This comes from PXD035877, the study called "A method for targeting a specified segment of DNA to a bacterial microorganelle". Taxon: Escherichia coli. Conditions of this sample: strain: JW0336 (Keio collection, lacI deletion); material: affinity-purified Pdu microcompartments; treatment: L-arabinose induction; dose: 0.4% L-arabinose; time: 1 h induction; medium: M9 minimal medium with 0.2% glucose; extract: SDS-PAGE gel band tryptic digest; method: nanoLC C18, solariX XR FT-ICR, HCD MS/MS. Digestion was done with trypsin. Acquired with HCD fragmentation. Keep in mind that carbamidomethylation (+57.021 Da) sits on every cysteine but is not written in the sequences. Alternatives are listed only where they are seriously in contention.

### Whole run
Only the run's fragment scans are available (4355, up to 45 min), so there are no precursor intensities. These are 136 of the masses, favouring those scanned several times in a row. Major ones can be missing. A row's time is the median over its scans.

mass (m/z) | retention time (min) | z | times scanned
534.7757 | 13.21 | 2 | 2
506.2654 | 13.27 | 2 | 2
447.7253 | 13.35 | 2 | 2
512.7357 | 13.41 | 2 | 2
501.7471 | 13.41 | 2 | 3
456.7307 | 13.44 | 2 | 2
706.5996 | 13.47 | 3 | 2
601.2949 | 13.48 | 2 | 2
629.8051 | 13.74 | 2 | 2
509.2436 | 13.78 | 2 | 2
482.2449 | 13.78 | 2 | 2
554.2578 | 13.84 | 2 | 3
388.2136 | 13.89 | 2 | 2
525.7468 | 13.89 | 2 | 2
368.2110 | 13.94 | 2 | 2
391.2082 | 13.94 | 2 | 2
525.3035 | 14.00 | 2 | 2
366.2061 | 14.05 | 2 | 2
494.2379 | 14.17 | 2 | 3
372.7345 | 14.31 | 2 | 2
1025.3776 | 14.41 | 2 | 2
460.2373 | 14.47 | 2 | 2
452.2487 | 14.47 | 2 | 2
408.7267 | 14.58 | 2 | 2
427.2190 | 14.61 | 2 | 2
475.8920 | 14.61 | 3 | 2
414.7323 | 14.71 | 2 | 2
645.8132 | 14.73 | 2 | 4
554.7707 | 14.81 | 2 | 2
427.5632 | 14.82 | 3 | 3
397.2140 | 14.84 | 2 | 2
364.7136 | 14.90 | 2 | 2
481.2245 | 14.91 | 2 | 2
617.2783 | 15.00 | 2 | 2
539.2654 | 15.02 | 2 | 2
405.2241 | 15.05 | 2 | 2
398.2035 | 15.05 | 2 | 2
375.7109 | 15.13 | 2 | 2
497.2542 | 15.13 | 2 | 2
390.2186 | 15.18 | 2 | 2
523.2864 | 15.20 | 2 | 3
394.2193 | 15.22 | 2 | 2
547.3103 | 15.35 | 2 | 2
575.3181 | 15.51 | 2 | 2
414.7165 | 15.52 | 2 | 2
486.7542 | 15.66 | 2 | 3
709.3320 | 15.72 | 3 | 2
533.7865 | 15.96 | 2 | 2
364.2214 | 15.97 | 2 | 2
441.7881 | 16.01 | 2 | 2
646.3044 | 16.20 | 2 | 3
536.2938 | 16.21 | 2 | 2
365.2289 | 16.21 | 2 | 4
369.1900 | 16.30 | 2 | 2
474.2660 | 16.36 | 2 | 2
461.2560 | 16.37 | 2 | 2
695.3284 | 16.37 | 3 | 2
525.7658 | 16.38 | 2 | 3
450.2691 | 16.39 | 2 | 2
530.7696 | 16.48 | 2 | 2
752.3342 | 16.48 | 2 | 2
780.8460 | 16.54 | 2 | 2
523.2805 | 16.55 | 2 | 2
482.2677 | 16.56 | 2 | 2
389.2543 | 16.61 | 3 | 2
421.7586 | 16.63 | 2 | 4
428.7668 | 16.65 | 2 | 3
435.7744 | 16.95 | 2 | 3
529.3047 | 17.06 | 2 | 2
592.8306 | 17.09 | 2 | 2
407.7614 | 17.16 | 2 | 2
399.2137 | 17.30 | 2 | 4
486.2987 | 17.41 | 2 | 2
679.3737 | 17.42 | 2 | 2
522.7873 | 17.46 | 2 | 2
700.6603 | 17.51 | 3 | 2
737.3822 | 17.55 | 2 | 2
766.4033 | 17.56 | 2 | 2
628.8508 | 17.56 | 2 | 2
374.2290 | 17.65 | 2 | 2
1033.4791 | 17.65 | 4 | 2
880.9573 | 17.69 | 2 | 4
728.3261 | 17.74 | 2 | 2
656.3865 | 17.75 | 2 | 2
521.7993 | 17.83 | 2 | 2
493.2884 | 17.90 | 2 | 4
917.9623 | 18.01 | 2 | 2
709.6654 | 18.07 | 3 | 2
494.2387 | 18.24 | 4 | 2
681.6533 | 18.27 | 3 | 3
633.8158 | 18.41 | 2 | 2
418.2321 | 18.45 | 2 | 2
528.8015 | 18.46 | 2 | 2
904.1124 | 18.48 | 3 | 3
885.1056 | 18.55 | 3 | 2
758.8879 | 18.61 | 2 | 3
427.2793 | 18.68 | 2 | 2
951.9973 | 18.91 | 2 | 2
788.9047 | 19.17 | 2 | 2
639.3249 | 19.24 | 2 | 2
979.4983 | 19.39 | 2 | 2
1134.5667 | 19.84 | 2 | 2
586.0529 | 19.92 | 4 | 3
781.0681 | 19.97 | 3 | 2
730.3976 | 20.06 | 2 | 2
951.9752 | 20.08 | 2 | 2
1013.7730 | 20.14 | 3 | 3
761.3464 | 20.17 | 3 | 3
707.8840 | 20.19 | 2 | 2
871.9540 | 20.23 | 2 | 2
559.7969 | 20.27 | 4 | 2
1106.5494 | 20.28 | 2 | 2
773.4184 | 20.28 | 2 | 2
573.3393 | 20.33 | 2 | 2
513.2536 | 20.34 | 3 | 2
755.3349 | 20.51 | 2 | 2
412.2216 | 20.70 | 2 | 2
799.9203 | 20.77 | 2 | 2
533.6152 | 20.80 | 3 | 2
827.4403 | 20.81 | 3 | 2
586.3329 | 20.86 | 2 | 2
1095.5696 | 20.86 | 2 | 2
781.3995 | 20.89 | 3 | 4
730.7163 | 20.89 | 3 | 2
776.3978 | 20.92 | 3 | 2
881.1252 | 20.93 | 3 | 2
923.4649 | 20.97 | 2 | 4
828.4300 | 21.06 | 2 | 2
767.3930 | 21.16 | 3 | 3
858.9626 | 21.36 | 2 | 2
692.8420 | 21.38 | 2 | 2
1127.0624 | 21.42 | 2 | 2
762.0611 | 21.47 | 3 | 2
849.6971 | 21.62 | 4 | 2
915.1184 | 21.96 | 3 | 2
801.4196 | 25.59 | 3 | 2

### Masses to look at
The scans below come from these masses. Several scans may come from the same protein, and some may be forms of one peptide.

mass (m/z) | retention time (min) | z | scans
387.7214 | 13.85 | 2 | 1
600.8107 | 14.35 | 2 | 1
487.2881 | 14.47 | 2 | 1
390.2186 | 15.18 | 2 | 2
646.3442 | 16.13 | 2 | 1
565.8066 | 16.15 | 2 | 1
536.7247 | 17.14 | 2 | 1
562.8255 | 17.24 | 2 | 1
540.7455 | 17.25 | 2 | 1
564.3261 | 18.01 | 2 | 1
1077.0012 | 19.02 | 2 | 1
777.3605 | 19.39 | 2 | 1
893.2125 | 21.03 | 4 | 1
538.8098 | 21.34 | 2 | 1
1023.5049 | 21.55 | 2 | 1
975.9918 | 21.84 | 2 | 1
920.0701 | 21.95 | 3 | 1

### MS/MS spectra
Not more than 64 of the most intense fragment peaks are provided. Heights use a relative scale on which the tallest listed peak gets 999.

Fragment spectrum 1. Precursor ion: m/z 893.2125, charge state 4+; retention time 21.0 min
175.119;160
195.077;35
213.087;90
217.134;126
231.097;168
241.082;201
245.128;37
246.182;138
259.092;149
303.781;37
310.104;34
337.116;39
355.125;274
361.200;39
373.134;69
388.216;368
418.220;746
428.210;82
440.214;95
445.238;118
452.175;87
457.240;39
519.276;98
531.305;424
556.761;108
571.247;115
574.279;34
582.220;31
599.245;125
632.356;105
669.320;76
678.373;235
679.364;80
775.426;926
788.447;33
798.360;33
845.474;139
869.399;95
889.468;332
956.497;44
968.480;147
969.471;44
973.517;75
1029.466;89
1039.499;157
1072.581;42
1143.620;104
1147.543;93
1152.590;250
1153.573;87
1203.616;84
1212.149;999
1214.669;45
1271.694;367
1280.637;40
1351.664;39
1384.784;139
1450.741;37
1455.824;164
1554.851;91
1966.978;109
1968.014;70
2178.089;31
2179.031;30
Labelled peaks: nothing assigned
First choice: unassigned

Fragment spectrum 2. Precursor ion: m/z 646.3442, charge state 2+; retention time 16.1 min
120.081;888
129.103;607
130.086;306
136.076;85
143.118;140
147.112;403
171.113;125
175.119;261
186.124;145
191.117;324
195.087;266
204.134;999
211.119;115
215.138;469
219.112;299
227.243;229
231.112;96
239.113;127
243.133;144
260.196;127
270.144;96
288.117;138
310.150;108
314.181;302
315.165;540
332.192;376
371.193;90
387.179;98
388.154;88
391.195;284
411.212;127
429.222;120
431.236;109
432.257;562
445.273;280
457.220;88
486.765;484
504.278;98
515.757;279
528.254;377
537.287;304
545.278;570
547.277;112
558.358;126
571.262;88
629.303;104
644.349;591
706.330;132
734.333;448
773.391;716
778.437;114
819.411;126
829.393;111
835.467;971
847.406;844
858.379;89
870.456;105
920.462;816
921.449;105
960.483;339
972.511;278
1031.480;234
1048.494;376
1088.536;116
Labelled peaks: y1 (147.112), y2 (204.134), y3 (332.192), y4 (445.273), y5 (558.358), y7 (778.437), y8 (835.467), y9 (972.511), y9++ (486.765), y10++ (537.287), b2 (219.112), b4 (457.220), b6 (571.262), b7 (734.333), b8 (847.406), b9 (960.483), b10 (1088.536), y1-H2O (129.103), y1-NH3 (130.086), y2-H2O (186.124), y3-H2O (314.181), y3-NH3 (315.165), b8-H2O (829.393), a2 (191.117), a4 (429.222), a7 (706.330), a8 (819.411), int. HG (195.087), int. TH-CO (211.119), int. TH (239.113), int. ATH (310.150), int. GGYL (391.195), imm(F) (120.081), imm(Y) (136.076)
First choice: FATHGGYLLQGK [confident]

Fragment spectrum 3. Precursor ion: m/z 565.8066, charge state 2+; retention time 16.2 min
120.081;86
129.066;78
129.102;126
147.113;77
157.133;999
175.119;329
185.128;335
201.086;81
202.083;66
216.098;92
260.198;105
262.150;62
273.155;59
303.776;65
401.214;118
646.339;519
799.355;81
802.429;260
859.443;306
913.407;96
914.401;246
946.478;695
Labelled peaks: y1 (147.113), y2 (260.198), y6 (646.339), y8 (802.429), y9 (859.443), y10 (946.478), b2 (185.128), y1-H2O (129.102), a2 (157.133), int. GA (129.066), int. AE (201.086), int. SGG (202.083)
First choice: ALSGGVGAEELK [confident]

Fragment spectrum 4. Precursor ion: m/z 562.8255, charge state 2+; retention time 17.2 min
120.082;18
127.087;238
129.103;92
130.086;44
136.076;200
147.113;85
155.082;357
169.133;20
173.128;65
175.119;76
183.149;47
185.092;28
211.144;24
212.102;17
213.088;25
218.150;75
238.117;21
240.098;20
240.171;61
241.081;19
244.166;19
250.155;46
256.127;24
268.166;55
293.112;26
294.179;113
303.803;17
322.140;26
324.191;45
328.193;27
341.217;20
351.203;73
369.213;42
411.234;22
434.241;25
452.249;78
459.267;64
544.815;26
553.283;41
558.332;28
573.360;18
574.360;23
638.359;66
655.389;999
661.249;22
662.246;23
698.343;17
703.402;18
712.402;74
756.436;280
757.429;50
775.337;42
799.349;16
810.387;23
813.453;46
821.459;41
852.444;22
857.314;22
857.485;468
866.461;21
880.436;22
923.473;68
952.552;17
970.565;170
Labelled peaks: y1 (175.119), y5 (459.267), y6 (558.332), y7 (655.389), y8 (756.436), y9 (857.485), y10 (970.565), b2 (155.082), b3 (268.166), b4 (369.213), y7-NH3 (638.359), y10-H2O (952.552), b3-H2O (250.155), b4-H2O (351.203), b5-H2O (452.249), a2 (127.087), a3 (240.171), a4 (341.217), int. PL-CO (183.149), int. PL (211.144)
First choice: GPLTTPVGGGIR [confident]

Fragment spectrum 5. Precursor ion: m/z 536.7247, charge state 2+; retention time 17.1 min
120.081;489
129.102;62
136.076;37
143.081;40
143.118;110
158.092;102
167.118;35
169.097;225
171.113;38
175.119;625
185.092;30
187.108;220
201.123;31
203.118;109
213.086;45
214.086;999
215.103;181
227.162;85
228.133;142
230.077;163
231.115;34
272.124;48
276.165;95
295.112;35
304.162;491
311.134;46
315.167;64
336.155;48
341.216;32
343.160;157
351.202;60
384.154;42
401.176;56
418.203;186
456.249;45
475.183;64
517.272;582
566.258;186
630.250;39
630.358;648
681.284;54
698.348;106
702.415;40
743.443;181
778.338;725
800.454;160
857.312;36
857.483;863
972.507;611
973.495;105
Labelled peaks: y1 (175.119), y2 (304.162), y4 (566.258), y5 (681.284), y6 (778.338), b2 (295.112), y1-NH3 (158.092), y3-H2O (401.176), b2-CH4SO (231.115), int. PDFD (475.183), imm(F) (120.081)
First choice: FM(ox)PDFDER [confident]

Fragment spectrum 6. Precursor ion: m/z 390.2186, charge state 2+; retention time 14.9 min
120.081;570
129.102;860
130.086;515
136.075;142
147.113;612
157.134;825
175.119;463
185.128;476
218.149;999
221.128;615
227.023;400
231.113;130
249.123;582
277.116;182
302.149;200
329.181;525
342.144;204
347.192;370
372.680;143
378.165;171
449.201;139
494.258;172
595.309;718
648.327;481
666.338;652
Labelled peaks: y1 (147.113), y2 (218.149), y3 (347.192), y4 (494.258), y5 (595.309), y6 (666.338), b2 (185.128), y1-H2O (129.102), y1-NH3 (130.086), y3-H2O (329.181), y6-H2O (648.327), a2 (157.134), int. TF-CO (221.128), int. TF-H2O (231.113), int. TF (249.123), int. FE (277.116), int. TFE (378.165), int. ATFE (449.201), imm(F) (120.081)
First choice: LATFEAK [confident]

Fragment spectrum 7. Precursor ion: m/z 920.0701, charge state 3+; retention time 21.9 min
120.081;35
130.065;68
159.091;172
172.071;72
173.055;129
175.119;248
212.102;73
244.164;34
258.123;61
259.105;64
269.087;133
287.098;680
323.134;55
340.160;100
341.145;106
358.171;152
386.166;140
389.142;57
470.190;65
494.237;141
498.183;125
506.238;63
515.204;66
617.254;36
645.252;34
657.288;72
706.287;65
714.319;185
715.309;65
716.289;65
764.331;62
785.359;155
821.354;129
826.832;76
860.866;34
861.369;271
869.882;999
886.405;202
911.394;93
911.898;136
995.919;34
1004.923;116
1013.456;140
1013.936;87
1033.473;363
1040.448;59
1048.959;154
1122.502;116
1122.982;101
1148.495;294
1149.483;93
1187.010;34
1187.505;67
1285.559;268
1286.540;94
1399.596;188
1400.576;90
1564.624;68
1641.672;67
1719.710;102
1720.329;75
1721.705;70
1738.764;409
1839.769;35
Labelled peaks: y1 (175.119), y4 (494.237), y5 (657.288), y6 (714.319), y7 (785.359), y8 (886.405), y9 (1033.473), y10 (1148.495), y11 (1285.559), y12 (1399.596), y13++ (764.331), y14 (1641.672), y14++ (821.354), y15 (1738.764), y15++ (869.882), y16 (1839.769), y17++ (1013.456), y18++ (1048.959), y19++ (1122.502), y20++ (1187.010), b2 (173.055), b3 (287.098), b4 (386.166), b5 (515.204), y15-NH3 (1721.705), y15-H2O++ (860.866), y15-NH3++ (861.369), y16-H2O++ (911.394), y16-NH3++ (911.898), y17-NH3++ (1004.923), y18-NH3++ (1040.448), b3-H2O (269.087), b5-NH3 (498.183), b6-NH3 (645.252), b7-H2O (715.309), b7-NH3 (716.289), b18-H2O++ (1013.936), a3 (259.105), a4 (358.171), int. GN (172.071), int. PN (212.102), int. AW (258.123), int. PNQ (340.160), int. FAWT (506.238), int. PNQNHD (706.287), imm(F) (120.081), imm(W) (159.091), y20++ 13C (1187.505)
First choice: DGNVEFAWTPNQNHDFTAGYGFDR [confident]

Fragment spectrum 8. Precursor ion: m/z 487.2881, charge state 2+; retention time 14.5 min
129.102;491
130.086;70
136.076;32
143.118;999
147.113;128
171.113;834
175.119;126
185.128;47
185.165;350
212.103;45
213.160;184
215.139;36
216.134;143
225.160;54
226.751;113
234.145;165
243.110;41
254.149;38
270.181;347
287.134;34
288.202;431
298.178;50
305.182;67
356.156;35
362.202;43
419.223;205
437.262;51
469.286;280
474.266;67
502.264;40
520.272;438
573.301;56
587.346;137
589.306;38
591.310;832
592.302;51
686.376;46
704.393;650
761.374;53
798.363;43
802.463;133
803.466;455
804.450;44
Labelled peaks: y1 (147.113), y2 (234.145), y3 (305.182), y4 (362.202), y5 (419.223), y6 (520.272), y7 (591.310), y8 (704.393), y9 (803.466), b2 (171.113), b3 (270.181), y1-H2O (129.102), y1-NH3 (130.086), y2-H2O (216.134), y6-H2O (502.264), y7-H2O (573.301), y8-H2O (686.376), a2 (143.118), int. LA (185.128), int. VL-CO (185.165), int. VL (213.160), int. ATGG (287.134)
First choice: AVVLATGGASK [confident]

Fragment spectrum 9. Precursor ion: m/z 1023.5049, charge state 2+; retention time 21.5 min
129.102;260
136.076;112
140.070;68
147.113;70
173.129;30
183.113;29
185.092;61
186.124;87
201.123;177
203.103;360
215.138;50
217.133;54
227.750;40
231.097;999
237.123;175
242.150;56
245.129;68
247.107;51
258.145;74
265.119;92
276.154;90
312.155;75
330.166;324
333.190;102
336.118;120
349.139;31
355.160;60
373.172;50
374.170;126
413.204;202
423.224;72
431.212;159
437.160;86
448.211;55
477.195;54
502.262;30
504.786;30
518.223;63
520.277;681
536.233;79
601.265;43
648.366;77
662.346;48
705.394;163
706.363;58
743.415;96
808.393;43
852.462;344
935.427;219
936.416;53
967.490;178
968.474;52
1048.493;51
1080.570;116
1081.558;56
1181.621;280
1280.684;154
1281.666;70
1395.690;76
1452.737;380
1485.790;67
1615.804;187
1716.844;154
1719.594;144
Labelled peaks: y1 (147.113), y2 (276.154), y3 (423.224), y4 (520.277), y5 (648.366), y6 (705.394), y7 (852.462), y8 (967.490), y9 (1080.570), y10 (1181.621), y11 (1280.684), y13 (1452.737), y14 (1615.804), y15 (1716.844), b2 (231.097), b3 (330.166), b4 (431.212), y1-H2O (129.102), y2-H2O (258.145), y4-H2O (502.262), b3-H2O (312.155), b4-H2O (413.204), a2 (203.103), int. VT-CO (173.129), int. VT-H2O (183.113), int. GK (186.124), int. VT (201.123), int. TL (215.138), int. PF-CO (217.133), int. TY-CO (237.123), int. PF (245.129), int. TY-H2O (247.107), int. TY (265.119), int. FGK (333.190), int. YGD (336.118), int. GDVT (373.172), int. PFE (374.170), imm(Y) (136.076)
First choice: TEVTYGDVTLDFGKPFEK [confident]

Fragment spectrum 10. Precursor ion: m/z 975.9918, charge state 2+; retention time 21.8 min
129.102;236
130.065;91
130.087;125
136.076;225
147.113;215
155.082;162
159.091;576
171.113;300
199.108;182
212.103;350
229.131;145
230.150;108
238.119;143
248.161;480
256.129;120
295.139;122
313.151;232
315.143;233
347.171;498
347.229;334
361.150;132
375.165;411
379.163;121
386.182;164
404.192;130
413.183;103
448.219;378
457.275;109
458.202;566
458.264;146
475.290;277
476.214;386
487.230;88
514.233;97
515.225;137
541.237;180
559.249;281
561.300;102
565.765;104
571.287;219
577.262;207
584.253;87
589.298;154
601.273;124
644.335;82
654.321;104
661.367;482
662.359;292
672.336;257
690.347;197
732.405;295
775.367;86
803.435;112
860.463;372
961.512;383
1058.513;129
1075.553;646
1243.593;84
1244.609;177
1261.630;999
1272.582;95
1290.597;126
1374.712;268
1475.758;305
Labelled peaks: y1 (147.113), y2 (248.161), y3 (347.229), y4 (475.290), y5 (661.367), y6 (732.405), y7 (803.435), y8 (860.463), y9 (961.512), y10 (1075.553), y11 (1261.630), y12 (1374.712), y13 (1475.758), b2 (199.108), b3 (256.129), b4 (313.151), b5 (476.214), b6 (577.262), b7 (690.347), y1-H2O (129.102), y1-NH3 (130.087), y2-H2O (230.150), y4-H2O (457.275), y4-NH3 (458.264), y5-NH3 (644.335), y11-NH3 (1244.609), b3-H2O (238.119), b4-H2O (295.139), b5-H2O (458.202), b6-H2O (559.249), b7-H2O (672.336), a2 (171.113), a5 (448.219), int. PG (155.082), int. PGG (212.103), int. WQ (315.143), int. PGGY (375.165), int. GGYT (379.163), int. AWQ (386.182), int. PGGYTI (589.298), imm(Y) (136.076), imm(W) (159.091)
First choice: TPGGYTIWNTGAAWQVTK [confident]

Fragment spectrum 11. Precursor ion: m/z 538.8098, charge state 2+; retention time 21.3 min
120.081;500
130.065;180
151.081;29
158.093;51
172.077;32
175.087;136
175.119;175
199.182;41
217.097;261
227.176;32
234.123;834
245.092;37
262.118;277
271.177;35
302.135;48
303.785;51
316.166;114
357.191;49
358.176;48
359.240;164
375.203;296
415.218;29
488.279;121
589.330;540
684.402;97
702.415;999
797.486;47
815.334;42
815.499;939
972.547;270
Labelled peaks: y1 (175.119), y3 (359.240), y6 (702.415), y7 (815.499), b2 (262.118), b3 (375.203), b5 (589.330), y1-NH3 (158.093), y2-NH3 (271.177), y6-H2O (684.402), y7-H2O (797.486), b2-NH3 (245.092), b3-H2O (357.191), b3-NH3 (358.176), a2 (234.123), int. LL-CO (199.182), int. LL (227.176), int. TEA (302.135), int. LTEA (415.218), imm(F) (120.081)
First choice: NFLLTEALR [confident]

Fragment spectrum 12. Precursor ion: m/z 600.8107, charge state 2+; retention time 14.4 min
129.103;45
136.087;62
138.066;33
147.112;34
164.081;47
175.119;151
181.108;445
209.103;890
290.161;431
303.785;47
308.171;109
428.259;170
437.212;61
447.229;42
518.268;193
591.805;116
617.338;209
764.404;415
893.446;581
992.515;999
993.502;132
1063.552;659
Labelled peaks: y1 (175.119), y4 (447.229), y5 (518.268), y6 (617.338), y7 (764.404), y8 (893.446), y9 (992.515), y10 (1063.552), b2 (209.103), b3 (308.171), b4 (437.212), b3-H2O (290.161), a2 (181.108), prec-H2O++ (591.805)
First choice: HAVEFVASNAR [confident]

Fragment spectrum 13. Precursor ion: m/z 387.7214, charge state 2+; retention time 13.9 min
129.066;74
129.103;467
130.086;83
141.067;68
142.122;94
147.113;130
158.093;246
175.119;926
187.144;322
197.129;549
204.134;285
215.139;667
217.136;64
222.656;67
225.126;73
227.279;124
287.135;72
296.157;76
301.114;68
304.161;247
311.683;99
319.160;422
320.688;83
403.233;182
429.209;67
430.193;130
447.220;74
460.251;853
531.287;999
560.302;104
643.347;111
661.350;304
Labelled peaks: y1 (147.113), y2 (204.134), y3 (319.160), y4 (447.220), y5 (560.302), y6 (661.350), b2 (215.139), y1-H2O (129.103), y1-NH3 (130.086), y4-H2O (429.209), y4-NH3 (430.193), y6-H2O (643.347), b2-H2O (197.129), a2 (187.144), int. QN(deam)G (301.114)
First choice: ITLQN(deam)GK [confident]

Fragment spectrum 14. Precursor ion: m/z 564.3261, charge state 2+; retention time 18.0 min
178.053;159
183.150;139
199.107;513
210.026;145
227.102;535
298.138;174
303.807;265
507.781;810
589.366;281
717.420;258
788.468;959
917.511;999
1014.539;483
Labelled peaks: y5 (589.366), y6 (717.420), y7 (788.468), y8 (917.511), y9 (1014.539), y9++ (507.781), a2 (183.150), int. PE-CO (199.107), int. PE (227.102), int. PEA (298.138)
First choice: IPEAQTILSR [confident]

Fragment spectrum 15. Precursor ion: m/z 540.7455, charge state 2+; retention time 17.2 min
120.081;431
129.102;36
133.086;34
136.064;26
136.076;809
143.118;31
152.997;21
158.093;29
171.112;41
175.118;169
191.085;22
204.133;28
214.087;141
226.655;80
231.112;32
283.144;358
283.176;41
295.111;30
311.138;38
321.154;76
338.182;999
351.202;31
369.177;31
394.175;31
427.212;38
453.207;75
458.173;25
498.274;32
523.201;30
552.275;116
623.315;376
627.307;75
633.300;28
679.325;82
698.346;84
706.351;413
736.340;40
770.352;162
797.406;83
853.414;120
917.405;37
Labelled peaks: y1 (175.118), y2 (338.182), y3 (453.207), y4 (552.275), y5 (623.315), y6 (770.352), y7 (917.405), b2 (311.138), b3 (458.173), y1-NH3 (158.093), y2-NH3 (321.154), y6-CH4SO (706.351), y7-CH4SO (853.414), b3-CH4SO (394.175), a2 (283.144), int. AV-CO (143.118), int. AV (171.112), int. FM(ox) (295.111), imm(F) (120.081), imm(Y) (136.076)
First choice: YFM(ox)AVDYR [confident]

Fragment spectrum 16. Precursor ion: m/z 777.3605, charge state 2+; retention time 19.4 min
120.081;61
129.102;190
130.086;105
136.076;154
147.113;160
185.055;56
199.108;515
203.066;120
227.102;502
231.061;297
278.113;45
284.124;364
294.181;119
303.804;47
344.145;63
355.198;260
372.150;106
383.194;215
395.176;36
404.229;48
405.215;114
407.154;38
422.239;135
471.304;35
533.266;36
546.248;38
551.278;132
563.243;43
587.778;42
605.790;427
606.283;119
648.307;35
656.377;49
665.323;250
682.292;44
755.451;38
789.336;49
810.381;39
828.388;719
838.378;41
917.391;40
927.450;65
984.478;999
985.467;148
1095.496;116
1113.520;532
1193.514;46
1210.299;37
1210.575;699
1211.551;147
Labelled peaks: y1 (147.113), y2 (294.181), y3 (422.239), y4 (551.278), y5 (665.323), y6 (828.388), y7 (927.450), y8 (984.478), y9 (1113.520), y10 (1210.575), y10++ (605.790), b2 (231.061), b3 (344.145), y1-H2O (129.102), y1-NH3 (130.086), y3-H2O (404.229), y3-NH3 (405.215), y4-H2O (533.266), y6-H2O (810.381), a2 (203.066), int. PE-CO (199.108), int. PE (227.102), int. YN (278.113), int. PEG (284.124), int. NEQ (372.150), int. PEGV (383.194), int. YNE (407.154), imm(F) (120.081), imm(Y) (136.076)
First choice: DDLPEGVYNEQFK [confident]

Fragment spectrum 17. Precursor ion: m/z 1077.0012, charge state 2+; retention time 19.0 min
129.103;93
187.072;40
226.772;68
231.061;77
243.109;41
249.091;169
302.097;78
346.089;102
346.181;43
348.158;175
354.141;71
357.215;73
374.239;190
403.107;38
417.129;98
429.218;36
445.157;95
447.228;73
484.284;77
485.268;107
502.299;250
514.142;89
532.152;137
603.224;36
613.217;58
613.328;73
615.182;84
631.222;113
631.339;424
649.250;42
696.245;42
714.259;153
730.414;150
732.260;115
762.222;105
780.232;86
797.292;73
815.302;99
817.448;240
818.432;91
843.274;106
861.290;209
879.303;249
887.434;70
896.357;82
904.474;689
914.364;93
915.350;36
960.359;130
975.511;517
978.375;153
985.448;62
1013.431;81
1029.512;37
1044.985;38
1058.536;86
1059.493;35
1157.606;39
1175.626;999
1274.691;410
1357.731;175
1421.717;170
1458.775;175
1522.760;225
Labelled peaks: y3 (374.239), y4 (502.299), y5 (631.339), y6 (730.414), y7 (817.448), y8 (904.474), y9 (975.511), y11 (1175.626), y12 (1274.691), y13 (1421.717), y14 (1522.760), b4 (445.157), b6 (631.222), b7 (732.260), b8 (879.303), b9 (978.375), y1-H2O (129.103), y3-NH3 (357.215), y4-H2O (484.284), y4-NH3 (485.268), y5-H2O (613.328), y8-NH3 (887.434), y10-H2O (1058.536), y11-H2O (1157.606), y13-CH4SO (1357.731), y14-CH4SO (1458.775), b6-H2O (613.217), b7-H2O (714.259), b8-CH4SO (815.302), b8-H2O (861.290), b9-H2O (960.359), a6 (603.224), int. GE (187.072), int. DD (231.061), int. QN (243.109), int. TM(ox) (249.091), int. DGE (302.097), int. DDD (346.089), int. M(ox)VV (346.181), int. TM(ox)V (348.158), int. DDDG (403.107), int. TM(ox)VV (447.228)
First choice: VDDDGETM(ox)VVTASSVEQNLK [confident]

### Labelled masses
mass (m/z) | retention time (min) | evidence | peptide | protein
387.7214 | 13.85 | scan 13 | ITLQN(deam)GK | icd
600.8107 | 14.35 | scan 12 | HAVEFVASNAR | nadB
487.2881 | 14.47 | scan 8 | AVVLATGGASK | nadB
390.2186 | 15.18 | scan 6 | LATFEAK | yfeX
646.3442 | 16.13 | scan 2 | FATHGGYLLQGK | adhE
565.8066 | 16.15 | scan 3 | ALSGGVGAEELK | yfeX
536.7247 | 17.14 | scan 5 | FM(ox)PDFDER | nadB
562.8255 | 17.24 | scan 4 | GPLTTPVGGGIR | icd
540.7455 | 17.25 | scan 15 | YFM(ox)AVDYR | cirA
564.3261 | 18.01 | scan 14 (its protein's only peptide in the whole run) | IPEAQTILSR | gsiA (rests on one peptide)
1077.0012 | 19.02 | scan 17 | VDDDGETM(ox)VVTASSVEQNLK | cirA
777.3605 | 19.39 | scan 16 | DDLPEGVYNEQFK | lysS
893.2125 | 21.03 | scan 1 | not assigned | -
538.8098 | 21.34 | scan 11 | NFLLTEALR | nadB
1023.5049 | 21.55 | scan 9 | TEVTYGDVTLDFGKPFEK | lysS
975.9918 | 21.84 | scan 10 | TPGGYTIWNTGAAWQVTK | cirA
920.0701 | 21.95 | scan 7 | DGNVEFAWTPNQNHDFTAGYGFDR | cirA

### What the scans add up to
- Scans 3 and 6: 2 peptides of Dye-decolorizing peroxidase YfeX (yfeX, P76536). These scans cover residues 41-47 and 66-77 of its 299 residues.
- Scans 4 and 13: 2 peptides of Isocitrate dehydrogenase [NADP] (icd, P08200). These scans cover residues 14-20 and 101-112 of its 416 residues.
- Scans 5, 8, 11 and 12: 4 peptides of L-aspartate oxidase (nadB, P10902). These scans cover residues 81-91, 199-209, 255-263 and 277-284 of its 540 residues.
- Scans 7, 10, 15 and 17: 4 peptides of Colicin I receptor (cirA, P17315). These scans cover residues 26-45, 236-259, 608-625 and 655-662 of its 663 residues.
- Scans 9 and 16: 2 peptides of Lysine--tRNA ligase (lysS, P0A8N3). These scans cover residues 102-114 and 309-326 of its 505 residues.